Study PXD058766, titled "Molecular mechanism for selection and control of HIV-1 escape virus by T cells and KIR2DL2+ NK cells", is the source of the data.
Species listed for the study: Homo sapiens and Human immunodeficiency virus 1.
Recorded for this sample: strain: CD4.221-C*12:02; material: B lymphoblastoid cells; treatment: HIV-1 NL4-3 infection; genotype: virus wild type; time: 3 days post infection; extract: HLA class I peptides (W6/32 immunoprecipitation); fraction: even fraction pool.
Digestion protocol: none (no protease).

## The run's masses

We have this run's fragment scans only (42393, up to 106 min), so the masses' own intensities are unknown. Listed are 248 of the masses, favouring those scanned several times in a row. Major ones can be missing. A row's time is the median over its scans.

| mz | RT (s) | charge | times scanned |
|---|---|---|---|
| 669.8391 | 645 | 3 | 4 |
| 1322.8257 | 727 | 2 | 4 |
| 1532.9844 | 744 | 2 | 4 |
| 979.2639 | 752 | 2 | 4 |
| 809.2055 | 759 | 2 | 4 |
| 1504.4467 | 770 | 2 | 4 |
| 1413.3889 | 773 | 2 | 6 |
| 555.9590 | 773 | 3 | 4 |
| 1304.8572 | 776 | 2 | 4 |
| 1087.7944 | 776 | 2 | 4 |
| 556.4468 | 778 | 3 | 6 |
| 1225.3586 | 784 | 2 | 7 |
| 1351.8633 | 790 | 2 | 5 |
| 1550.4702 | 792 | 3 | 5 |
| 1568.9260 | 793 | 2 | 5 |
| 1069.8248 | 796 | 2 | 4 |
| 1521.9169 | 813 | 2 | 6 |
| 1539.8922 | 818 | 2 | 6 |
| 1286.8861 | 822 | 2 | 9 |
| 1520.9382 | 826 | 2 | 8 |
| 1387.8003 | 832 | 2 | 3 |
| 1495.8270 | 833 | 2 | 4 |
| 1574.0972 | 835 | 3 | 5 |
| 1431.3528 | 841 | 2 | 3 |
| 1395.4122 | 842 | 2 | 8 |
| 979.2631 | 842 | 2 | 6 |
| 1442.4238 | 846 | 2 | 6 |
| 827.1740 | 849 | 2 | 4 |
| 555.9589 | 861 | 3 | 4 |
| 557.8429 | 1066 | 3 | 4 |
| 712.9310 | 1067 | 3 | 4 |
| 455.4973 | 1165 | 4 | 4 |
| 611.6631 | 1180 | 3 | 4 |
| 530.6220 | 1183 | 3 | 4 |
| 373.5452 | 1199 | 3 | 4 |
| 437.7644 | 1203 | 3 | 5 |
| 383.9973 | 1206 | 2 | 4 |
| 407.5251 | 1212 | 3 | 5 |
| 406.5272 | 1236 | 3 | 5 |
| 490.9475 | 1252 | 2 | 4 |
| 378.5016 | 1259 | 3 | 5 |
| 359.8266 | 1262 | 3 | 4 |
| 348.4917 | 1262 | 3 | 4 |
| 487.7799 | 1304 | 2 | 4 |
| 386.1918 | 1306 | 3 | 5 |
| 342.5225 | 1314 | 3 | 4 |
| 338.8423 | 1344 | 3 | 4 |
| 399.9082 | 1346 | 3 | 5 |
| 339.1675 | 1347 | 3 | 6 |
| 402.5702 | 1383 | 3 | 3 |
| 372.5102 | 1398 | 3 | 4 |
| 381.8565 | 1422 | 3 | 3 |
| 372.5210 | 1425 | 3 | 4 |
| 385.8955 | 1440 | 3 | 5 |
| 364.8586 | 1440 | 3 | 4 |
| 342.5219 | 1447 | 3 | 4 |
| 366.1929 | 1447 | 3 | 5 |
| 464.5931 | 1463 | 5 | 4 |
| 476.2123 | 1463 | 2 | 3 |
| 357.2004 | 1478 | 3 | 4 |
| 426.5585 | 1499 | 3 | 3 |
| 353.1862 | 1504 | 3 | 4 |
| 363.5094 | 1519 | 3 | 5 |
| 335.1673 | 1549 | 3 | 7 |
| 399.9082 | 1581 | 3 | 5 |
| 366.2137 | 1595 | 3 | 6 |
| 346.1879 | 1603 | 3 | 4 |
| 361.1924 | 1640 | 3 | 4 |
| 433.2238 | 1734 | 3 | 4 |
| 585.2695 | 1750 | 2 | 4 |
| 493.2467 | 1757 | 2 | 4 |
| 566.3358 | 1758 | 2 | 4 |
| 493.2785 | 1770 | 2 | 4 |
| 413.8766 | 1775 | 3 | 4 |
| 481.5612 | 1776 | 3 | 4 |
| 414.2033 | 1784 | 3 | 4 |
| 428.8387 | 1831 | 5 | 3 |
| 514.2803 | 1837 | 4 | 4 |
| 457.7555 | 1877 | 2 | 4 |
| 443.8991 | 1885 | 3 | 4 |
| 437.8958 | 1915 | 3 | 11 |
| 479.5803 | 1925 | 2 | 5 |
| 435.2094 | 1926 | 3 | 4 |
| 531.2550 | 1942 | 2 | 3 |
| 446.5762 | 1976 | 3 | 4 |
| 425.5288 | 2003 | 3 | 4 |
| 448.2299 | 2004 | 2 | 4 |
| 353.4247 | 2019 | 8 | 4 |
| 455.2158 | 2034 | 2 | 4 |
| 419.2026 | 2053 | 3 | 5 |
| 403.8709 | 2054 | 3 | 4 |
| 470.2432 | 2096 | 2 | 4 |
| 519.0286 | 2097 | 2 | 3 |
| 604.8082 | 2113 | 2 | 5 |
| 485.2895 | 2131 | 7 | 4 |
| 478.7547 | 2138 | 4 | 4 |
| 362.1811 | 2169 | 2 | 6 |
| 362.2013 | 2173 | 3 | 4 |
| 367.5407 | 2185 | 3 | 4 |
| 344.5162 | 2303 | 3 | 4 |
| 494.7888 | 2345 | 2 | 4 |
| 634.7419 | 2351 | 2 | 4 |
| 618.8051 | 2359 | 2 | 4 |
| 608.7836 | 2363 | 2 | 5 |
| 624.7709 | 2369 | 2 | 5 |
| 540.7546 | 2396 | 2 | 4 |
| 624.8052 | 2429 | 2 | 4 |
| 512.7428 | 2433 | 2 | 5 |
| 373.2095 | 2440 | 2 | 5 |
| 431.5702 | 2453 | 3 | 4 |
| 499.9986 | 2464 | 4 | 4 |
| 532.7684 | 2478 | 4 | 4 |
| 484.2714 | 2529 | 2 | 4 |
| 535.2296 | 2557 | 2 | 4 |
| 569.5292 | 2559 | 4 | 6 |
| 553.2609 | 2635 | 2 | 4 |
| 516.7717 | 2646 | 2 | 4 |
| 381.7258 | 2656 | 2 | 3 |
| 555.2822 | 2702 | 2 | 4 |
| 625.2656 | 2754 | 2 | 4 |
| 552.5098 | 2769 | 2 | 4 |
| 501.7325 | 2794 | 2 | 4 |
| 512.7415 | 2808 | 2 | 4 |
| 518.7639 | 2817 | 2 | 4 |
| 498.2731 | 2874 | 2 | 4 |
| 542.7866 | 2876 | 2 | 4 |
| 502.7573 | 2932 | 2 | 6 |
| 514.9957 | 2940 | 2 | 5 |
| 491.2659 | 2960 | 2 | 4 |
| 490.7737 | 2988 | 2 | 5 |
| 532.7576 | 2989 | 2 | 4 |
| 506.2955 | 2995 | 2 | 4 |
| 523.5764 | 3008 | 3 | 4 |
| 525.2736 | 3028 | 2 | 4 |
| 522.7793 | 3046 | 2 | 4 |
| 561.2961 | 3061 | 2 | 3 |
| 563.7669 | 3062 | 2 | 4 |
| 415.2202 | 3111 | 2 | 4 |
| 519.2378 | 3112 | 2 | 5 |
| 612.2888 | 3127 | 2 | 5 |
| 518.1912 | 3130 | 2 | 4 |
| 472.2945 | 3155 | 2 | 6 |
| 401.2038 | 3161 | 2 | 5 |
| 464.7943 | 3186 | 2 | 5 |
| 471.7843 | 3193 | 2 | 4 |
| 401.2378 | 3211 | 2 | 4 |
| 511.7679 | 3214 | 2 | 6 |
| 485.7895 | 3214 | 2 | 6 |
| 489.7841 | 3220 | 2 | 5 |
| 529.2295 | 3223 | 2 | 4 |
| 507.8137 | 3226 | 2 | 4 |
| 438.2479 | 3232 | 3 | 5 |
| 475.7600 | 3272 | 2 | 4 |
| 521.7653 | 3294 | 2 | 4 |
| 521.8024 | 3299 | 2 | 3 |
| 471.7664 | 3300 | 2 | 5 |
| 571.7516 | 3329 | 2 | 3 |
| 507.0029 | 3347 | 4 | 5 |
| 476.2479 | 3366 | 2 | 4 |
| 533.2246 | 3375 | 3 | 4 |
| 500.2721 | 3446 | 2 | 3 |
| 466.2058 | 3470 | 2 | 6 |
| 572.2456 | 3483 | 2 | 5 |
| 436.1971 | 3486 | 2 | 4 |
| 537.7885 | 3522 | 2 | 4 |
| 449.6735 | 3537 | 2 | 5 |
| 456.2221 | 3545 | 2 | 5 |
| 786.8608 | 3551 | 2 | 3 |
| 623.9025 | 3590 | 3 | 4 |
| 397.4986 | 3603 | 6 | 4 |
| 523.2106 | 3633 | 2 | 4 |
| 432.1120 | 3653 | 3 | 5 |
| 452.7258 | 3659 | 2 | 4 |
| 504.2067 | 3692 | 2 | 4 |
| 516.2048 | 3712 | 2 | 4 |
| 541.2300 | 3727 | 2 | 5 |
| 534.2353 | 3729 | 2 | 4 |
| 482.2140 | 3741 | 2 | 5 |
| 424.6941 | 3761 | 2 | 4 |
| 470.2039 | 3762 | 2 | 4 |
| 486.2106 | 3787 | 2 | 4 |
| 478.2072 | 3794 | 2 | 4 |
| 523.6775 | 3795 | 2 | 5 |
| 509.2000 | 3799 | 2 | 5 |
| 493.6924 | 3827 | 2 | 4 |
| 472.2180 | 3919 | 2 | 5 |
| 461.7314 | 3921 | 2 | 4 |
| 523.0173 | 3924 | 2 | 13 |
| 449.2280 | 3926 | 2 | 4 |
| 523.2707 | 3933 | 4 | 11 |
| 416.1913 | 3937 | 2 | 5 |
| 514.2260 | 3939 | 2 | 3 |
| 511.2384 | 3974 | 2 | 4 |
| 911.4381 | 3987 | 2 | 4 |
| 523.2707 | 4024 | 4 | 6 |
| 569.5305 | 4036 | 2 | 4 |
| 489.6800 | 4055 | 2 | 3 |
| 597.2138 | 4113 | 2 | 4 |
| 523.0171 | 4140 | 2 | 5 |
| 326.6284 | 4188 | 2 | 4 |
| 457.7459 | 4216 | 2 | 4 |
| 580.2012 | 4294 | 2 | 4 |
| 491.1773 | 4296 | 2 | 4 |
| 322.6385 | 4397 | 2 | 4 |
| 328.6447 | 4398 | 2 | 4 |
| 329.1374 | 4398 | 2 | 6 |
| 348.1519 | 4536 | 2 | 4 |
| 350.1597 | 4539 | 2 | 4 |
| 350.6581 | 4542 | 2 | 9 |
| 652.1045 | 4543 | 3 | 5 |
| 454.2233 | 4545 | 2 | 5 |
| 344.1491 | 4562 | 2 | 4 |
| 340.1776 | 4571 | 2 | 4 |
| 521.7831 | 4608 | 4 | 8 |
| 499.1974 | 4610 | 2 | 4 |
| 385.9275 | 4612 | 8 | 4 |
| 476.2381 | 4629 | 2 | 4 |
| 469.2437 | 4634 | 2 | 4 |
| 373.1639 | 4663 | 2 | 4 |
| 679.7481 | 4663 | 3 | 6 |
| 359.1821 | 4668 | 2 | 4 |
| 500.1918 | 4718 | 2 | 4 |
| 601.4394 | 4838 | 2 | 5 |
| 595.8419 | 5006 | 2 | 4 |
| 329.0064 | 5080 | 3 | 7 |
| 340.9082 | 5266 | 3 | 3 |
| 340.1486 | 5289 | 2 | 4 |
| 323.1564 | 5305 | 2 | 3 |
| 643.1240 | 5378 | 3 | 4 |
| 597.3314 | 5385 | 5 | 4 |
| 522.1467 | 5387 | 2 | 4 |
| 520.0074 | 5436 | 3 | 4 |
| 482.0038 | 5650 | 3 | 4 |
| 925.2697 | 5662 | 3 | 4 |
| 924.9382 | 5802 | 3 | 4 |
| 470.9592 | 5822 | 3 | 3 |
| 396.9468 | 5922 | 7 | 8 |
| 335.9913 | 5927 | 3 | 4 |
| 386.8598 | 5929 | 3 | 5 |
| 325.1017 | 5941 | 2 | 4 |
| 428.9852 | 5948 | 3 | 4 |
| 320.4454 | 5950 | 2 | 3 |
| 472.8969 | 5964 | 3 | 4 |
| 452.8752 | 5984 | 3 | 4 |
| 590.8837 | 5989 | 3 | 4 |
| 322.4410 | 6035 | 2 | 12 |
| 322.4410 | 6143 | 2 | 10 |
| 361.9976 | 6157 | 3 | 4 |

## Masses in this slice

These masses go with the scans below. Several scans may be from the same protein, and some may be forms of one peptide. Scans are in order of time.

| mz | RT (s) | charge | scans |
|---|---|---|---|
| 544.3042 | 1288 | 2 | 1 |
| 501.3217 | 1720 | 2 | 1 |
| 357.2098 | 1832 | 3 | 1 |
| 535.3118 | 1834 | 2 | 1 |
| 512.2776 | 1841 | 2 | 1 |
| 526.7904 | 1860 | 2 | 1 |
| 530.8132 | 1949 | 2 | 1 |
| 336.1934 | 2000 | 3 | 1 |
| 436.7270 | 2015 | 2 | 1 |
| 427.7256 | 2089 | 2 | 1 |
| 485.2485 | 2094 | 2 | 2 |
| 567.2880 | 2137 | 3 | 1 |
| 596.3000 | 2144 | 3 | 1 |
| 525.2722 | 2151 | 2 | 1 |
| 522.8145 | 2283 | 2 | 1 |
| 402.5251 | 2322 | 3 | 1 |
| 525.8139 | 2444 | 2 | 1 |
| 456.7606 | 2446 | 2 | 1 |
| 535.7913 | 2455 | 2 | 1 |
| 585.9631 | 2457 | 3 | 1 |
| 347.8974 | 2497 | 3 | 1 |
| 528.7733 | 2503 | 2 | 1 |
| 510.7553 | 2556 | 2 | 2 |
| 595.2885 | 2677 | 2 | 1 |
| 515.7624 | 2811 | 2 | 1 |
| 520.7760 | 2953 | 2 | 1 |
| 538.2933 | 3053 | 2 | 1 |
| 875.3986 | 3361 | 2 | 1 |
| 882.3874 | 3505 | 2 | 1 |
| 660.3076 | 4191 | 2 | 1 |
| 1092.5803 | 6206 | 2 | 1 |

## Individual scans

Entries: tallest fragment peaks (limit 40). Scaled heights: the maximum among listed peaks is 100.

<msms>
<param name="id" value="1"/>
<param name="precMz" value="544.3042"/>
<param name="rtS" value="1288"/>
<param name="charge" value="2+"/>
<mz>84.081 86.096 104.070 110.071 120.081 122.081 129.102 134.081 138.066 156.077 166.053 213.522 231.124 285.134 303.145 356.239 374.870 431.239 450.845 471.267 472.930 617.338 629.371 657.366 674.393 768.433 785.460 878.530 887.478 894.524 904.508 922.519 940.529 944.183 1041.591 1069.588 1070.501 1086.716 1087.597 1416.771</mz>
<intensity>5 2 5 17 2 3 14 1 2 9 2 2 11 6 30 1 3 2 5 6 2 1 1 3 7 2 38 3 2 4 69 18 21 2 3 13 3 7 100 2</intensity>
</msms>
Ions assigned: 303.145 [y2], 431.239 [y3], 617.338 [y5], 356.239 [b3], 471.267 [b4], 657.366 [b6], 785.460 [b7], 922.519 [b8], 285.134 [y2-18], 768.433 [b7-17], 904.508 [b8-18], 629.371 [a6], 894.524 [a8], 1087.597 [precursor], 84.081 [Imm-K-17], 110.071 [Imm-H], 120.081 [Imm-F]
Peptide call: RAKDSVKHF (99%)
From: Dual adapter for phosphotyrosine and 3-phosphotyrosine and 3-phosphoinositide (DAPP1, Q9UN19)

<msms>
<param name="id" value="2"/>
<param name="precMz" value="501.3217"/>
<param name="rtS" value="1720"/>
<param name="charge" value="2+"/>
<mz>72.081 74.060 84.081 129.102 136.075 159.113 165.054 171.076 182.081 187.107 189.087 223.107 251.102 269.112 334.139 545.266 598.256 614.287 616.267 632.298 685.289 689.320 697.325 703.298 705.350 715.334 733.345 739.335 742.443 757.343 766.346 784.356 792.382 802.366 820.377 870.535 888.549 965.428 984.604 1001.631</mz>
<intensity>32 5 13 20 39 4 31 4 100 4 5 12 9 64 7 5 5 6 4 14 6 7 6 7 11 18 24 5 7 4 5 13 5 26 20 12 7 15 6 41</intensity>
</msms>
Ions assigned: 742.443 [b7], 870.535 [b8], 1001.631 [precursor], 74.060 [Imm-T], 84.081 [Imm-K-17]
Peptide call: KAKELATKL (50%); or none of these (50%)
From: Large ribosomal subunit protein eL8 (RPL7A, P62424), if the peptide is right

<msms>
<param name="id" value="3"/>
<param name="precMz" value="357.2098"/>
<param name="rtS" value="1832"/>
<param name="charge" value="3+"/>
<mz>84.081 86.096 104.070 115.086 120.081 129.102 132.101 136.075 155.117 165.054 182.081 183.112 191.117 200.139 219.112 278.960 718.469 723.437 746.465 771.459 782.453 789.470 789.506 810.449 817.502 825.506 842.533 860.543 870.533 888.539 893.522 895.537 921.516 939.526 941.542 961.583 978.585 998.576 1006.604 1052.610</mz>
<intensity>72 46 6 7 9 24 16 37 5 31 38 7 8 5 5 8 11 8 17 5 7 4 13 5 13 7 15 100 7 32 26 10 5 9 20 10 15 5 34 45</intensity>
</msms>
Ions assigned: 182.081 [y1], 998.576 [y8], 200.139 [b4^2+], 789.470 [b7], 888.539 [b8], 771.459 [b7-18], 870.533 [b8-18], 115.086 [a2], 860.543 [a8], 84.081 [Imm-K-17], 120.081 [Imm-F], 136.075 [Imm-Y]
Peptide call: AAKKRFSVY (98%)
From: Translation initiation factor eIF2B subunit alpha (EIF2B1, Q14232)

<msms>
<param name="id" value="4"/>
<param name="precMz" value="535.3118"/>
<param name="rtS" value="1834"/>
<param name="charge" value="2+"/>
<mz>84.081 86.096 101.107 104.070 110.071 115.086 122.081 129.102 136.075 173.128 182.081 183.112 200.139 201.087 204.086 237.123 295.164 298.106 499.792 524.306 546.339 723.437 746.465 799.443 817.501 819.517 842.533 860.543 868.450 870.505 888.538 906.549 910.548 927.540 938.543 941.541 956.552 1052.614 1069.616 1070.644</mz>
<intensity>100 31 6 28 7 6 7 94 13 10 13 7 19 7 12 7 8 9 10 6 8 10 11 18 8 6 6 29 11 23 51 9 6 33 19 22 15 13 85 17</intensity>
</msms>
The same neutral mass as scan 3, in a different charge state and at about the same time. Recurring here: scan 3's b4^2+, b8 and y1.
Ions assigned: 182.081 [y1], 799.443 [y6], 927.540 [y7], 499.792 [y8^2+], 200.139 [b4^2+], 888.538 [b8], 115.086 [a2], 860.543 [a8], 1069.616 [precursor], 84.081 [Imm-K-17], 101.107 [Imm-K], 136.075 [Imm-Y]
Peptide call: AAKKRFSVY (99%)
From: Translation initiation factor eIF2B subunit alpha (EIF2B1, Q14232)

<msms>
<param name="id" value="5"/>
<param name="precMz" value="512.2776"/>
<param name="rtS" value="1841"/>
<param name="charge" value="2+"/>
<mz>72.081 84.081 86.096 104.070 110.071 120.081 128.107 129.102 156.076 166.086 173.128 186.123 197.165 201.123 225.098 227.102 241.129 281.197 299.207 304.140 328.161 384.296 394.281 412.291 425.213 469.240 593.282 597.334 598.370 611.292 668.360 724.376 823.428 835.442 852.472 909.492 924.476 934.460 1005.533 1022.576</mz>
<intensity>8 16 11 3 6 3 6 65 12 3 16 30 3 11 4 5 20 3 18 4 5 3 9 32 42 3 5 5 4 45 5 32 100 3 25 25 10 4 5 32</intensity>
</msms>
Ions assigned: 156.076 [y1], 469.240 [y4], 597.334 [y5], 823.428 [y7], 924.476 [y8], 201.123 [b2], 173.128 [a2], 668.360 [internal PEKIAE], 72.081 [Imm-V], 84.081 [Imm-K-17], 86.096 [Imm-L/I], 110.071 [Imm-H]
Peptide call: VTPEKIAEH (98%)
From: Trimethylguanosine synthase (TGS1, Q96RS0)

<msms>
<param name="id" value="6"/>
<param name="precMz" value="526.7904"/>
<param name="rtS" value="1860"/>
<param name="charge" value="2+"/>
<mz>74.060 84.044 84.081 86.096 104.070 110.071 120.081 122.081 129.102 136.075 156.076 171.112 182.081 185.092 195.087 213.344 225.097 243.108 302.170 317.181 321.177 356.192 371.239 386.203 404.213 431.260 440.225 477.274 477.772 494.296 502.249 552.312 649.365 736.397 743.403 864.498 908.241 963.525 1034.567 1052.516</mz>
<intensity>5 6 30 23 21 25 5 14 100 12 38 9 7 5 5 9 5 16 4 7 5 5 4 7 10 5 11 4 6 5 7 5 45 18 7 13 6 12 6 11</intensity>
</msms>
Ions assigned: 156.076 [y1], 243.108 [y2], 356.192 [y3], 552.312 [y5], 649.365 [y6], 736.397 [y7], 864.498 [y8], 317.181 [b3], 404.213 [b4], 225.097 [y2-18], 386.203 [b4-18], 185.092 [internal SP], 494.296 [internal PPVLS], 74.060 [Imm-T], 84.081 [Imm-K-17], 86.096 [Imm-L/I], 110.071 [Imm-H]
Peptide call: STKSPPVLSH (99%)
From: Translocating chain-associated membrane protein 1 (TRAM1, Q15629)

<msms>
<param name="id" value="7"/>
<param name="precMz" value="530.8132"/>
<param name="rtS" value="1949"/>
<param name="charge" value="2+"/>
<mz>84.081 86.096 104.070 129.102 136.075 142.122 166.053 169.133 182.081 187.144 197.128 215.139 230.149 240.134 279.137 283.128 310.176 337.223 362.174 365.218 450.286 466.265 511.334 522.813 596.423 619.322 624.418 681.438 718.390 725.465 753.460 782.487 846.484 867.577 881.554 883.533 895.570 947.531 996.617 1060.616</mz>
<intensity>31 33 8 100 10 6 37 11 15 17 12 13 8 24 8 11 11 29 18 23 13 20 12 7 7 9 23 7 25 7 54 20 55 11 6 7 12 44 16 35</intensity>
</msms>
Ions assigned: 166.053 [y1], 362.174 [y3], 619.322 [y5], 718.390 [y6], 846.484 [y7], 947.531 [y8], 215.139 [b2], 895.570 [b8], 782.487 [y7-64], 883.533 [y8-64], 197.128 [b2-18], 681.438 [b6-18], 187.144 [a2], 867.577 [a8], 1060.616 [precursor], 84.081 [Imm-K-17], 86.096 [Imm-L/I]
Peptide call: ITKVRTPVM(+15.99) (99%)
From: WD repeat-containing protein 43 (WDR43, Q15061)

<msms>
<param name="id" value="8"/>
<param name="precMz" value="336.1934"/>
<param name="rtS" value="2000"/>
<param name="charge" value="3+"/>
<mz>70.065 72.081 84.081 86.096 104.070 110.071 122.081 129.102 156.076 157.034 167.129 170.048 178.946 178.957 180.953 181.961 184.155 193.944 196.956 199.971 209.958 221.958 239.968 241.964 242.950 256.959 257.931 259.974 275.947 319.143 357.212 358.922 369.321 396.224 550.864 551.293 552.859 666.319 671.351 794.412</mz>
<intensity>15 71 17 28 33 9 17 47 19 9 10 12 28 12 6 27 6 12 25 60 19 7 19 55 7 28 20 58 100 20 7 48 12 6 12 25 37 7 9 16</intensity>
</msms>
Ions assigned: 156.076 [y1], 551.293 [y5], 666.319 [y6], 794.412 [y7], 70.065 [Imm-P], 72.081 [Imm-V], 84.081 [Imm-K-17], 86.096 [Imm-L/I], 110.071 [Imm-H]
Peptide call: VLKDPGLQH (95%)
From: E3 ubiquitin-protein ligase listerin (LTN1, O94822)

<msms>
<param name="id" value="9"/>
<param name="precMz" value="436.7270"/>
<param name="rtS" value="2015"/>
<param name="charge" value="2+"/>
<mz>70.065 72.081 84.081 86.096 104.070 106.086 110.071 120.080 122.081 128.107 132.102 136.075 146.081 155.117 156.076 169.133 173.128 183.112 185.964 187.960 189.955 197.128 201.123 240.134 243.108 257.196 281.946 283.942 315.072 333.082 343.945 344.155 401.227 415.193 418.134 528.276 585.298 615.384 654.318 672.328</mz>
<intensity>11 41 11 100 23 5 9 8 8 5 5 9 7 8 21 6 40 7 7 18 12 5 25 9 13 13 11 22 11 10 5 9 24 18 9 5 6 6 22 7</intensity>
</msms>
Ions assigned: 156.076 [y1], 243.108 [y2], 344.155 [y3], 415.193 [y4], 528.276 [y5], 585.298 [y6], 672.328 [y7], 201.123 [b2], 654.318 [y7-18], 183.112 [b2-18], 173.128 [a2], 86.096 [Imm-L/I], 110.071 [Imm-H]
Peptide call: LSSGIATSH (99%)
From: StAR-related lipid transfer protein 3 (STARD3, Q14849)

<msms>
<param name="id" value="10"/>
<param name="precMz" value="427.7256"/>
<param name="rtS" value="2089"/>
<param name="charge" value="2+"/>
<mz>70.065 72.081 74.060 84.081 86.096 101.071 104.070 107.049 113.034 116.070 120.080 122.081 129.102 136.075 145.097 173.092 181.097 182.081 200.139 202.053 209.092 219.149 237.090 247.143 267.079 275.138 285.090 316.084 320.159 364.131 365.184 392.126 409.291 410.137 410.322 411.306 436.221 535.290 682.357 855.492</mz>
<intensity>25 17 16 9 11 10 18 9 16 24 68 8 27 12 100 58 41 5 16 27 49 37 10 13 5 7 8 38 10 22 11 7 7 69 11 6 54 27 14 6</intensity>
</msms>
Ions assigned: 237.090 [y2], 365.184 [y3], 436.221 [y4], 535.290 [y5], 682.357 [y6], 173.092 [b2], 320.159 [b3], 74.060 [a1], 145.097 [a2], 200.139 [internal AK], 219.149 [internal FV-28], 247.143 [internal FV], 72.081 [Imm-V], 84.081 [Imm-K-17], 120.080 [Imm-F]
Peptide call: TAFVAKAM(+15.99) (99%)
From: Lamina-associated polypeptide 2, isoform alpha (TMPO, P42166)

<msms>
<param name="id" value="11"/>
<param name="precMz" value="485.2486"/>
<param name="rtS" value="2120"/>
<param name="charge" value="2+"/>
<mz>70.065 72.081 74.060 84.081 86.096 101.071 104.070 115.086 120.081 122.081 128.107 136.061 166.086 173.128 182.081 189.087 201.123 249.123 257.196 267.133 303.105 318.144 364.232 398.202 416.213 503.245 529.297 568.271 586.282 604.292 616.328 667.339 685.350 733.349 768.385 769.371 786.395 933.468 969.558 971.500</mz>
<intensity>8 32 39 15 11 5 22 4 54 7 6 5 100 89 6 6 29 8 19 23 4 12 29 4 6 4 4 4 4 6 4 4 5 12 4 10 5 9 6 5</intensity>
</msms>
Ions assigned: 166.086 [y1], 267.133 [y2], 769.371 [y7], 201.123 [b2], 529.297 [b5], 616.328 [b6], 249.123 [y2-18], 685.350 [b7-18], 786.395 [b8-18], 74.060 [a1], 173.128 [a2], 189.087 [internal ST], 416.213 [internal KEAS], 72.081 [Imm-V], 84.081 [Imm-K-17], 120.081 [Imm-F]
Peptide call: TVKEASSTF (95%)
From: Interleukin-1 receptor type 2 (IL1R2, P27930)

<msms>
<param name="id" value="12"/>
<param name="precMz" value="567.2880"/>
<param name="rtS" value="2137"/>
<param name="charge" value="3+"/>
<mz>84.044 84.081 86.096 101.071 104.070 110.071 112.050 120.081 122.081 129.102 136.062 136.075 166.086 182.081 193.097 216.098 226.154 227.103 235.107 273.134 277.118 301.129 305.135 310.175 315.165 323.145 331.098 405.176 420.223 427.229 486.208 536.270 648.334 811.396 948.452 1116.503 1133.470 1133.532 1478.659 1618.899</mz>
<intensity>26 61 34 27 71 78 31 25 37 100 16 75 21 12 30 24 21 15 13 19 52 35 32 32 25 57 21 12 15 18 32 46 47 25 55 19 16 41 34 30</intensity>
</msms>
Ions assigned: 310.175 [y2], 536.270 [y4], 129.102 [y1-18], 84.044 [Imm-E-18], 84.081 [Imm-K-17], 101.071 [Imm-Q], 136.075 [Imm-Y]
Peptide call: TKKSVQYDDVPEYK (60%); or none of these (40%)
From: CD166 antigen (ALCAM, Q13740), if the peptide is right

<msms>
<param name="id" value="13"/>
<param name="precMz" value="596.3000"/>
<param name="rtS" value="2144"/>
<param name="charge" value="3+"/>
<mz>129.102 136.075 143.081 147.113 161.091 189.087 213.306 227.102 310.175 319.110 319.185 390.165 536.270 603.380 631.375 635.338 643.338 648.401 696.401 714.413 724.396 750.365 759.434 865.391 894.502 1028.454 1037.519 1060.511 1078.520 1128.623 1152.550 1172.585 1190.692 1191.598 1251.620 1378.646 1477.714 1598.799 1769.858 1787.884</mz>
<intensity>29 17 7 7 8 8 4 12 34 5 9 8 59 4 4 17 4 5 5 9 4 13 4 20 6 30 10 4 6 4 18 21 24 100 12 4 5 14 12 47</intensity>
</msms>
Ions assigned: 147.113 [y1], 310.175 [y2], 536.270 [y4], 635.338 [y5], 750.365 [y6], 865.391 [y7], 1028.454 [y8], 1598.799 [y13], 189.087 [b2], 631.375 [b6], 759.434 [b7], 1037.519 [b9], 1152.550 [b10], 1251.620 [b11], 1477.714 [b13], 129.102 [y1-18], 161.091 [a2], 603.380 [a6], 227.102 [internal PE], 390.165 [internal PEY], 136.075 [Imm-Y]
Peptide call: STKKSVQYDDVPEYK (99%)
From: CD166 antigen (ALCAM, Q13740)

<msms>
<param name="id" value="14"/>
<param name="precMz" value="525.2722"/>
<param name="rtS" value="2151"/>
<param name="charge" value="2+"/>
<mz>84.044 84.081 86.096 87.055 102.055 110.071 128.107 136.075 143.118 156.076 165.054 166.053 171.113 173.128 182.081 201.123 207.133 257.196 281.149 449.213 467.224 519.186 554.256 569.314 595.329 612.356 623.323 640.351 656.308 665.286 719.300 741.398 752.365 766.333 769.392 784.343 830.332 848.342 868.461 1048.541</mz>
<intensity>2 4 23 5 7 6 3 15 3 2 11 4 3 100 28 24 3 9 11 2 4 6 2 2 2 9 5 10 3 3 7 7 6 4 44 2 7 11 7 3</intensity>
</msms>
Ions assigned: 182.081 [y1], 281.149 [y2], 569.314 [b5], 640.351 [b6], 769.392 [b7], 868.461 [b8], 623.323 [b6-17], 752.365 [b7-17], 612.356 [a6], 741.398 [a7], 84.044 [Imm-E-18], 86.096 [Imm-L/I], 87.055 [Imm-N], 102.055 [Imm-E], 136.075 [Imm-Y]
Peptide call: LARNNAEVY (99%)
From: Trimethylguanosine synthase (TGS1, Q96RS0)

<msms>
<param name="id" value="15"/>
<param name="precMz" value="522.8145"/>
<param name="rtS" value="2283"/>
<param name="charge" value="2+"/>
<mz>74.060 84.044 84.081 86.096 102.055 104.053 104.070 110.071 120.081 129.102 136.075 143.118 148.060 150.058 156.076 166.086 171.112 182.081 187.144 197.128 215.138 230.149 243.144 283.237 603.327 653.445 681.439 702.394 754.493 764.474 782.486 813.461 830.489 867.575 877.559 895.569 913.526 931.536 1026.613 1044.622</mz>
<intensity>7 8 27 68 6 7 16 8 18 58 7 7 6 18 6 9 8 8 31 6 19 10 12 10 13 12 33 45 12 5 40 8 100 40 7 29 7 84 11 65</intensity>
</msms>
Compared with scan 7, the neutral mass is about 16.00 Da lighter. Recurring here: that scan's b2 and b8. Moved by the same mass: that scan's y1 to 150.058, y5 to 603.327, y6 to 702.394, y7 to 830.489, y8 to 931.536.
Ions assigned: 150.058 [y1], 603.327 [y5], 702.394 [y6], 830.489 [y7], 931.536 [y8], 215.138 [b2], 895.569 [b8], 813.461 [y7-17], 913.526 [y8-18], 197.128 [b2-18], 681.439 [b6-18], 877.559 [b8-18], 187.144 [a2], 867.575 [a8], 1044.622 [precursor], 230.149 [internal TK], 74.060 [Imm-T], 84.081 [Imm-K-17], 86.096 [Imm-L/I], 104.053 [Imm-M]
Peptide call: ITKVRTPVM (99%)
From: WD repeat-containing protein 43 (WDR43, Q15061)

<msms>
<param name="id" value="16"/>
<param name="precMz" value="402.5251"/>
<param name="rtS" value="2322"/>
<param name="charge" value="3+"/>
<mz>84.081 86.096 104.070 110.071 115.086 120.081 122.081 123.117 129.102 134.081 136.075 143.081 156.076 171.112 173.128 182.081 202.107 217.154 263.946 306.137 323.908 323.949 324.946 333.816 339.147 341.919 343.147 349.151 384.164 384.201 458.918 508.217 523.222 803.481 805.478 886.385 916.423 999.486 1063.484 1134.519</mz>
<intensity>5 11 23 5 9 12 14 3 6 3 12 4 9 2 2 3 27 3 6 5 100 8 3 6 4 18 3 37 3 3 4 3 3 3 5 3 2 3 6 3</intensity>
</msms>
Ions assigned: 156.076 [y1], 916.423 [y8], 1063.484 [y9], 1134.519 [y10], 143.081 [b2], 999.486 [y9-64], 115.086 [a2], 84.081 [Imm-K-17], 110.071 [Imm-H], 120.081 [Imm-F]
Peptide call: AAFDEVKM(+15.99)AAH (90%)
From: Lamina-associated polypeptide 2, isoform alpha (TMPO, P42166)

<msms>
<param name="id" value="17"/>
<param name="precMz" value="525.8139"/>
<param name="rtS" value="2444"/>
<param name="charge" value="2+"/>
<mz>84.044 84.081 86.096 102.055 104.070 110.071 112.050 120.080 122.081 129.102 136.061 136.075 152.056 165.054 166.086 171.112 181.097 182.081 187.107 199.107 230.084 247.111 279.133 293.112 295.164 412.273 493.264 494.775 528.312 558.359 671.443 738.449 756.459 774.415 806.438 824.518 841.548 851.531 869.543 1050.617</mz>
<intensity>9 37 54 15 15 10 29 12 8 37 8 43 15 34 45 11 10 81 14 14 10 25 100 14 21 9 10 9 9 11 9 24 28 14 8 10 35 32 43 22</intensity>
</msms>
Ions assigned: 182.081 [y1], 295.164 [y2], 493.264 [y4], 558.359 [b5], 756.459 [b7], 869.543 [b8], 199.107 [b2-17], 738.449 [b7-18], 851.531 [b8-18], 841.548 [a8], 1050.617 [precursor], 84.081 [Imm-K-17], 86.096 [Imm-L/I], 136.075 [Imm-Y]
Peptide call: KSKLTPTLY (90%)
From: Serine/threonine-protein kinase/endoribonuclease IRE1 (ERN1, O75460)

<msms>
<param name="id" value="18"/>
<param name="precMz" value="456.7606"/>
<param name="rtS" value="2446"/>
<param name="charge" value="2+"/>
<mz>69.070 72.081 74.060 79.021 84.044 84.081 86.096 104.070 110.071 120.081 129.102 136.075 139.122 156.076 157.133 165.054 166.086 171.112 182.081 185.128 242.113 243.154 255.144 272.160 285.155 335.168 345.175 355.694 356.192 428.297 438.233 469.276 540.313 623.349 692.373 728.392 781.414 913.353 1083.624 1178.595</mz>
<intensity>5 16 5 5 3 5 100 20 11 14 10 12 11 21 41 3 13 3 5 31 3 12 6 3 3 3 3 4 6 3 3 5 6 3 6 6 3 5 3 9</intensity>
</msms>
Ions assigned: 156.076 [y1], 255.144 [y2], 356.192 [y3], 469.276 [y4], 540.313 [y5], 728.392 [y7], 185.128 [b2], 272.160 [b3], 623.349 [y6-18], 355.694 [y7-18^2+], 781.414 [y8-18], 157.133 [a2], 72.081 [Imm-V], 74.060 [Imm-T], 86.096 [Imm-L/I], 110.071 [Imm-H]
Peptide call: IASTAITVH (99%)
From: CD166 antigen (ALCAM, Q13740)

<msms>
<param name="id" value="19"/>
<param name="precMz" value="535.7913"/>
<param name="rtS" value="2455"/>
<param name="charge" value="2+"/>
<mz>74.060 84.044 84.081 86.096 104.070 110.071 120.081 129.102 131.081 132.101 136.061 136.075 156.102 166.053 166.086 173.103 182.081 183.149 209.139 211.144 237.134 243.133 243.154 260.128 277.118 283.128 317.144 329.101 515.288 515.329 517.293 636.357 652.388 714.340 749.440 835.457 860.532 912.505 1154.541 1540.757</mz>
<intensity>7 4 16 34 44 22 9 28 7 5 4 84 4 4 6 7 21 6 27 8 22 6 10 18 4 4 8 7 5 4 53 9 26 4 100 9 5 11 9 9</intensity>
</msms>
Ions assigned: 132.101 [y1], 515.329 [y4], 652.388 [y5], 749.440 [y6], 912.505 [y7], 131.081 [a2], 86.096 [Imm-L/I], 110.071 [Imm-H], 136.075 [Imm-Y]
Peptide call: SAYPHRLNL (99%)
From: Regulation of nuclear pre-mRNA domain-containing protein 2 (RPRD2, Q5VT52)

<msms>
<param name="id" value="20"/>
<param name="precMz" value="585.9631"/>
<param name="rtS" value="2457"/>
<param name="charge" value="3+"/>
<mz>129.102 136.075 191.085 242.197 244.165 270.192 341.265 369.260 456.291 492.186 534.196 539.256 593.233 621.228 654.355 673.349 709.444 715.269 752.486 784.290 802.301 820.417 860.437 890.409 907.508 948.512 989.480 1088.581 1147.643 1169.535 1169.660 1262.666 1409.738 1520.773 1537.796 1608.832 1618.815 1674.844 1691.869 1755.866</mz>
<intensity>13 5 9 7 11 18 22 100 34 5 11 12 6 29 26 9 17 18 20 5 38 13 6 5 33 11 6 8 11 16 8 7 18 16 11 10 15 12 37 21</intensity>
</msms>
Ions assigned: 244.165 [y2], 673.349 [y6], 820.417 [y7], 948.512 [y8], 1147.643 [y10], 1262.666 [y11], 1409.738 [y12], 1537.796 [y13], 1608.832 [y14], 129.102 [y1-18], 1520.773 [y13-17], 191.085 [a2], 1755.866 [precursor]
Peptide call: M(+15.99)AQFDAKKFAETQPK (99%)
From: Elongation factor 1-gamma (EEF1G, P26641)

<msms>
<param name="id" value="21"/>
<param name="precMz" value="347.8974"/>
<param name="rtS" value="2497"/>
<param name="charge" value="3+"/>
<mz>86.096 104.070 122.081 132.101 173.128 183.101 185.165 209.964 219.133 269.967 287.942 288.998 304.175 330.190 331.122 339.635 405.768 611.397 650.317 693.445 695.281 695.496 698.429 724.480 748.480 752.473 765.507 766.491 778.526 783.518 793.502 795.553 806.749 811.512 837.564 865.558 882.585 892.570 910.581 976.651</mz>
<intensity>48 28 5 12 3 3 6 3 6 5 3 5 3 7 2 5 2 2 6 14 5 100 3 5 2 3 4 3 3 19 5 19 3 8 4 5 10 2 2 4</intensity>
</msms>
Ions assigned: 132.101 [y1], 219.133 [y2], 611.397 [b5], 724.480 [b6], 910.581 [b8], 811.512 [y7-18], 892.570 [b8-18], 185.165 [a2], 882.585 [a8], 86.096 [Imm-L/I]
Peptide call: VIRKNIVSL (99%)
From: Stalled ribosome sensor GCN1 (GCN1, Q92616)

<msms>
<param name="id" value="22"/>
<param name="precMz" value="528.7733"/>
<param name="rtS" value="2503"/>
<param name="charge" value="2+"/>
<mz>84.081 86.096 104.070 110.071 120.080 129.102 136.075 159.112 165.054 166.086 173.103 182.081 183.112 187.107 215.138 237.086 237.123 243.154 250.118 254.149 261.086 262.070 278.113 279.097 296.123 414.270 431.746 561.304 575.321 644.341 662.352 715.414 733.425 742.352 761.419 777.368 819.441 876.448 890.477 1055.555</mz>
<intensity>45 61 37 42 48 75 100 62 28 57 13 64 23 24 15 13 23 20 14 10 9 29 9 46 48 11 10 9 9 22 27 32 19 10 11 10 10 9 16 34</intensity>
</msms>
Ions assigned: 182.081 [y1], 296.123 [y2], 187.107 [b2], 414.270 [b4], 561.304 [b5], 662.352 [b6], 761.419 [b7], 278.113 [y2-18], 279.097 [y2-17], 644.341 [b6-18], 159.112 [a2], 733.425 [a7], 84.081 [Imm-K-17], 136.075 [Imm-Y]
Peptide call: SVKVM(+15.99)TVNY (99%)
From: Small ribosomal subunit protein mS25 (MRPS25, P82663)

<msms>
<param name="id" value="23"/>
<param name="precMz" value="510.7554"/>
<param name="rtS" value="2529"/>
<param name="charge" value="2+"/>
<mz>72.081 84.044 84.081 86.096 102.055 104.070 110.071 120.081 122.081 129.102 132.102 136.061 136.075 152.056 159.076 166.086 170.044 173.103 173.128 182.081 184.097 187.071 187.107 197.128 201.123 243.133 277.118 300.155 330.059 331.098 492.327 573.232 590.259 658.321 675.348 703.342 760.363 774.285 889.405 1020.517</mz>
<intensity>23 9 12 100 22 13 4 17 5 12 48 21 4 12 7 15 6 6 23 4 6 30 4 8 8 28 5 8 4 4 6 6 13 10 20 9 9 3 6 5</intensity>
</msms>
Ions assigned: 132.102 [y1], 590.259 [b6], 703.342 [b7], 760.363 [b8], 889.405 [b9], 243.133 [y2-18], 300.155 [y3-18], 573.232 [b6-17], 675.348 [a7], 159.076 [internal GE-28], 187.071 [internal GE], 84.044 [Imm-E-18], 84.081 [Imm-K-17], 86.096 [Imm-L/I], 102.055 [Imm-E]
Peptide call: KM(+15.99)AAGDIGEL (70%); or KAM(+15.99)ENIGEL (20%)
Another sequence also explains some of the peaks.

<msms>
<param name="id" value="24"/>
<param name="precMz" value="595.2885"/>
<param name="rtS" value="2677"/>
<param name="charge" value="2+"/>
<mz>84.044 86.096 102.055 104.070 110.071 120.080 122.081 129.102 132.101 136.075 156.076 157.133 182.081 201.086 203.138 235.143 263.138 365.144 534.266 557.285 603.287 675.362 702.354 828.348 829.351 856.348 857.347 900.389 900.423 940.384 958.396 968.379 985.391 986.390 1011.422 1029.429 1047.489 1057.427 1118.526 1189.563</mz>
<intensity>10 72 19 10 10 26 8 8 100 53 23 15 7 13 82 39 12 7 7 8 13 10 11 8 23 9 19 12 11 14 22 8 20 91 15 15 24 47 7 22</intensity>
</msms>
Compared with scan 16, this peptide measures about 15.99 Da lighter. Shared peaks include that scan's y1. Shifted by that mass: that scan's y8 to 900.423, y9 to 1047.489, y10 to 1118.526.
Ions assigned: 156.076 [y1], 557.285 [y5], 900.423 [y8], 1047.489 [y9], 1118.526 [y10], 1189.563 [precursor], 84.044 [Imm-E-18], 102.055 [Imm-E], 110.071 [Imm-H], 120.080 [Imm-F]
Peptide call: AAFDEVKMAAH (90%)
From: Lamina-associated polypeptide 2, isoform alpha (TMPO, P42166)

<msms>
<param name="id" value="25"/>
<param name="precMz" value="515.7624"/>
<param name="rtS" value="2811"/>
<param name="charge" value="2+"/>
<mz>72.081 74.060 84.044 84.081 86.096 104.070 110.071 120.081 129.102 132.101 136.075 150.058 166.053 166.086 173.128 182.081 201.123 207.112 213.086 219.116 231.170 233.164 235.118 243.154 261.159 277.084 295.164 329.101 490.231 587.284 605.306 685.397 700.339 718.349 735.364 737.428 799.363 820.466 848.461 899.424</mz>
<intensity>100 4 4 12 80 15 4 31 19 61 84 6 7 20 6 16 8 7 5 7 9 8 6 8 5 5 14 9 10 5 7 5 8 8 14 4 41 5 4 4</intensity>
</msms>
Ions assigned: 132.101 [y1], 295.164 [y2], 899.424 [b8], 718.349 [b7-18], 84.044 [Imm-Q-17], 84.081 [Imm-K-17], 86.096 [Imm-L/I], 120.081 [Imm-F], 136.075 [Imm-Y]
Peptide call: KAFSQSSYL (90%)
From: Zinc finger protein 397 (ZNF397, Q8NF99) (or a close relative)

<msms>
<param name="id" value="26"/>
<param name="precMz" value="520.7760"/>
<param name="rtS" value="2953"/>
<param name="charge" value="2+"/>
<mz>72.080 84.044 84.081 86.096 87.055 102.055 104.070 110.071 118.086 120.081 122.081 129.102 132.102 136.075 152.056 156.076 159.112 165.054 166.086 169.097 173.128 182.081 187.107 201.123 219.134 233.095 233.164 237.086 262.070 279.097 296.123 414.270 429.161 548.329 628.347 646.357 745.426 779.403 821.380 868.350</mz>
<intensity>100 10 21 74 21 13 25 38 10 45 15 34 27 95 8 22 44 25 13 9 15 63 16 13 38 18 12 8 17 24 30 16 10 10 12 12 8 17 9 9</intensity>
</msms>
Relative to scan 22, the neutral mass is about 15.99 Da lighter. Shared peaks include that scan's b2, b4, y1 and y2. Shifted by that mass: scan 22's b6 to 646.357, b7 to 745.426.
Ions assigned: 182.081 [y1], 296.123 [y2], 187.107 [b2], 414.270 [b4], 646.357 [b6], 745.426 [b7], 279.097 [y2-17], 169.097 [b2-18], 628.347 [b6-18], 159.112 [a2], 173.128 [internal TV-28], 201.123 [internal TV], 233.095 [internal MT], 72.080 [Imm-V], 84.081 [Imm-K-17], 87.055 [Imm-N], 136.075 [Imm-Y]
Peptide call: SVKVMTVNY (99%)
From: Small ribosomal subunit protein mS25 (MRPS25, P82663)

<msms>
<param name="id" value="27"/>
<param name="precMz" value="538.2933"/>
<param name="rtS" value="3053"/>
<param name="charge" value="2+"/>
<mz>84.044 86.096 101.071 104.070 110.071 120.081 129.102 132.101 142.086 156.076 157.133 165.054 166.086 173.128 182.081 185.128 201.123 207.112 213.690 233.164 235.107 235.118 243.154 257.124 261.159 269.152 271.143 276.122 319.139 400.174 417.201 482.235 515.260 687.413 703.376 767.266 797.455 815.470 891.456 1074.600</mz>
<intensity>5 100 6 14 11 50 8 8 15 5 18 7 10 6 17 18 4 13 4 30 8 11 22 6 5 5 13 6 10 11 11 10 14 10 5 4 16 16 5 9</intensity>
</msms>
Compared with scan 18, this peptide measures about 163.07 Da heavier. Recurring here: scan 18's b2. Moved by the same mass: scan 18's y1 to 319.139 (y2 here), y5 to 703.376 (y6 here), y7 to 891.456 (y8 here).
Ions assigned: 182.081 [y1], 319.139 [y2], 703.376 [y6], 891.456 [y8], 185.128 [b2], 157.133 [a2], 86.096 [Imm-L/I], 110.071 [Imm-H]
Peptide call: IASTAITVHY (85%); or none of these (15%)
From: CD166 antigen (ALCAM, Q13740)

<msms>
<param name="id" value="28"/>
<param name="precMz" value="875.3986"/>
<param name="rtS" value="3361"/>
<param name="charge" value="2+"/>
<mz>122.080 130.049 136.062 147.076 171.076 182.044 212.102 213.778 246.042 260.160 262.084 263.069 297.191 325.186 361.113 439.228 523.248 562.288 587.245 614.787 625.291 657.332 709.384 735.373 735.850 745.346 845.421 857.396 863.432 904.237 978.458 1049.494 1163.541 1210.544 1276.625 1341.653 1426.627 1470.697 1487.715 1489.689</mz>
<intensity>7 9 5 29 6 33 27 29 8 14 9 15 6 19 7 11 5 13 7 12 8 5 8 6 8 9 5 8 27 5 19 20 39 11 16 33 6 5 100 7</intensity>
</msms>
Ions assigned: none
Peptide call: unidentified

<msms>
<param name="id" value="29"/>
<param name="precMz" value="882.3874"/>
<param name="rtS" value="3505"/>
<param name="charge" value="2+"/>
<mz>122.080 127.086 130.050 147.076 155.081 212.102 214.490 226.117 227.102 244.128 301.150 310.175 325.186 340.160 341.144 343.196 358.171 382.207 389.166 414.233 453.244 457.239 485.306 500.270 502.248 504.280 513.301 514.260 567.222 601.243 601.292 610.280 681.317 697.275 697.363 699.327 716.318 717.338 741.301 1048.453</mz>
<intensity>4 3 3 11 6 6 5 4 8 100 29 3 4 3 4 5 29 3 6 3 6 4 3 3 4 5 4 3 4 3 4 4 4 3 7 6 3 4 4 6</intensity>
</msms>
Ions assigned: 147.076 [y1], 244.128 [y2], 301.150 [y3], 358.171 [y4], 457.239 [y5], 514.260 [y6], 601.292 [y7], 716.318 [y8], 212.102 [b2], 341.144 [b3], 1048.453 [b10], 130.050 [y1-17], 226.117 [y2-18], 227.102 [y2-17], 340.160 [y4-18], 697.275 [b7-18], 127.086 [internal GP-28], 155.081 [internal GP], 601.243 [internal PEGSET]
Peptide call: NPEGSETSFVDSGVGGPQ (99%)
From: Phosphatidylinositol-3,5-bisphosphate 3-phosphatase MTMR4 (MTMR4, Q9NYA4)

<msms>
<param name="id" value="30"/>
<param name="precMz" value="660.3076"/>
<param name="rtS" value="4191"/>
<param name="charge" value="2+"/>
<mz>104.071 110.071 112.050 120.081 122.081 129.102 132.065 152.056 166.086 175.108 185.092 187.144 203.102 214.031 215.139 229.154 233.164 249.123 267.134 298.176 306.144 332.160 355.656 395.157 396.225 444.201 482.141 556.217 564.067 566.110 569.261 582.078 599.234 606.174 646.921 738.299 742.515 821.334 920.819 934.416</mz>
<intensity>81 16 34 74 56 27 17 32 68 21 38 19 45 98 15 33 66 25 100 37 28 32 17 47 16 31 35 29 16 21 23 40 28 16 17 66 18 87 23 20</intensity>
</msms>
Ions assigned: none
Peptide call: unassigned

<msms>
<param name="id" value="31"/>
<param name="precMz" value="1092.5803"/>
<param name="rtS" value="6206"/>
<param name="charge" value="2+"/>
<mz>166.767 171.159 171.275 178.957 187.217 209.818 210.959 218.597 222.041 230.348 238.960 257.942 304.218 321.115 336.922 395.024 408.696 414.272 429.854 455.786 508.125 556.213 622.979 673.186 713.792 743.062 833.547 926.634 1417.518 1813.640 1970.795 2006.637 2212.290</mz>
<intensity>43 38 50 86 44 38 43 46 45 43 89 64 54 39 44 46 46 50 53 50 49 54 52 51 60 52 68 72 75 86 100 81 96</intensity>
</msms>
Ions assigned: none
Peptide call: no peptide assigned

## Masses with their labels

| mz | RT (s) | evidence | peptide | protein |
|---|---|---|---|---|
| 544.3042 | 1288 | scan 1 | RAKDSVKHF | DAPP1 |
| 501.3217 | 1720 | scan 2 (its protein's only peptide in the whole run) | KAKELATKL (uncertain) | RPL7A, if the peptide is right (rests on one peptide) |
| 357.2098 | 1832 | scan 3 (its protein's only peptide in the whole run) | AAKKRFSVY | EIF2B1 (rests on one peptide) |
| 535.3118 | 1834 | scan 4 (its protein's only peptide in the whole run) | AAKKRFSVY | EIF2B1 (rests on one peptide) |
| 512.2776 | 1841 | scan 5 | VTPEKIAEH | TGS1 |
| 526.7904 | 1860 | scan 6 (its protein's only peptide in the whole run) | STKSPPVLSH | TRAM1 (rests on one peptide) |
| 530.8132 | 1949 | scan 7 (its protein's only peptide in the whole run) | ITKVRTPVM(+15.99) | WDR43 (rests on one peptide) |
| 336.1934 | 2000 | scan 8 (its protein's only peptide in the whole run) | VLKDPGLQH | LTN1 (rests on one peptide) |
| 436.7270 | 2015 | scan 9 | LSSGIATSH | STARD3 |
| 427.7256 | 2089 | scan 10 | TAFVAKAM(+15.99) | TMPO |
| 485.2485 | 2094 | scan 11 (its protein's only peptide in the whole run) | TVKEASSTF | IL1R2 (rests on one peptide) |
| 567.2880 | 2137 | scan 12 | TKKSVQYDDVPEYK (uncertain) | ALCAM, if the peptide is right |
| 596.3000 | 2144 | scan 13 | STKKSVQYDDVPEYK | ALCAM |
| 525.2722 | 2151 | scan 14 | LARNNAEVY | TGS1 |
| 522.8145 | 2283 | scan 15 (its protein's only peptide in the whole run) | ITKVRTPVM | WDR43 (rests on one peptide) |
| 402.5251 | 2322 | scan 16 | AAFDEVKM(+15.99)AAH | TMPO |
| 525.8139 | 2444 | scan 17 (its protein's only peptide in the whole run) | KSKLTPTLY | ERN1 (rests on one peptide) |
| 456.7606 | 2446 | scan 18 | IASTAITVH | ALCAM |
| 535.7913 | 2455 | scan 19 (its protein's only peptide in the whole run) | SAYPHRLNL | RPRD2 (rests on one peptide) |
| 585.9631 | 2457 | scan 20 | M(+15.99)AQFDAKKFAETQPK | EEF1G |
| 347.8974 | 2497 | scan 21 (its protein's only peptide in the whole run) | VIRKNIVSL | GCN1 (rests on one peptide) |
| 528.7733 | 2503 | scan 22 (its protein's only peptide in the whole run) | SVKVM(+15.99)TVNY | MRPS25 (rests on one peptide) |
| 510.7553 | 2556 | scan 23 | KM(+15.99)AAGDIGEL (uncertain) | - |
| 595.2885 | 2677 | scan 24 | AAFDEVKMAAH | TMPO |
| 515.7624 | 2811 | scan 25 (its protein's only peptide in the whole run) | KAFSQSSYL | ZNF397 (or a close relative) (rests on one peptide) |
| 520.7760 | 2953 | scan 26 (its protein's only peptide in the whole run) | SVKVMTVNY | MRPS25 (rests on one peptide) |
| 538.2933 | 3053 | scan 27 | IASTAITVHY | ALCAM |
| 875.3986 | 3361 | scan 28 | unknown | - |
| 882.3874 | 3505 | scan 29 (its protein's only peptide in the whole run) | NPEGSETSFVDSGVGGPQ | MTMR4 (rests on one peptide) |
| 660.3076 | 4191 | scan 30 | unknown | - |
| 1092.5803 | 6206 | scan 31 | unknown | - |

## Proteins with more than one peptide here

- Scans 5 and 14: 2 peptides of Trimethylguanosine synthase (TGS1, Q96RS0). These scans cover residues 672-680 and 727-735 of its 853 residues.
- Scans 10, 16 and 24: 2 peptides of Lamina-associated polypeptide 2, isoform alpha (TMPO, P42166). These scans cover residues 586-593 and 631-641 of its 694 residues.
- Scans 13, 18 and 27: 3 peptides of CD166 antigen (ALCAM, Q13740). These scans cover residues 73-87 and 322-331 of its 583 residues. Scan 12 may belong here too.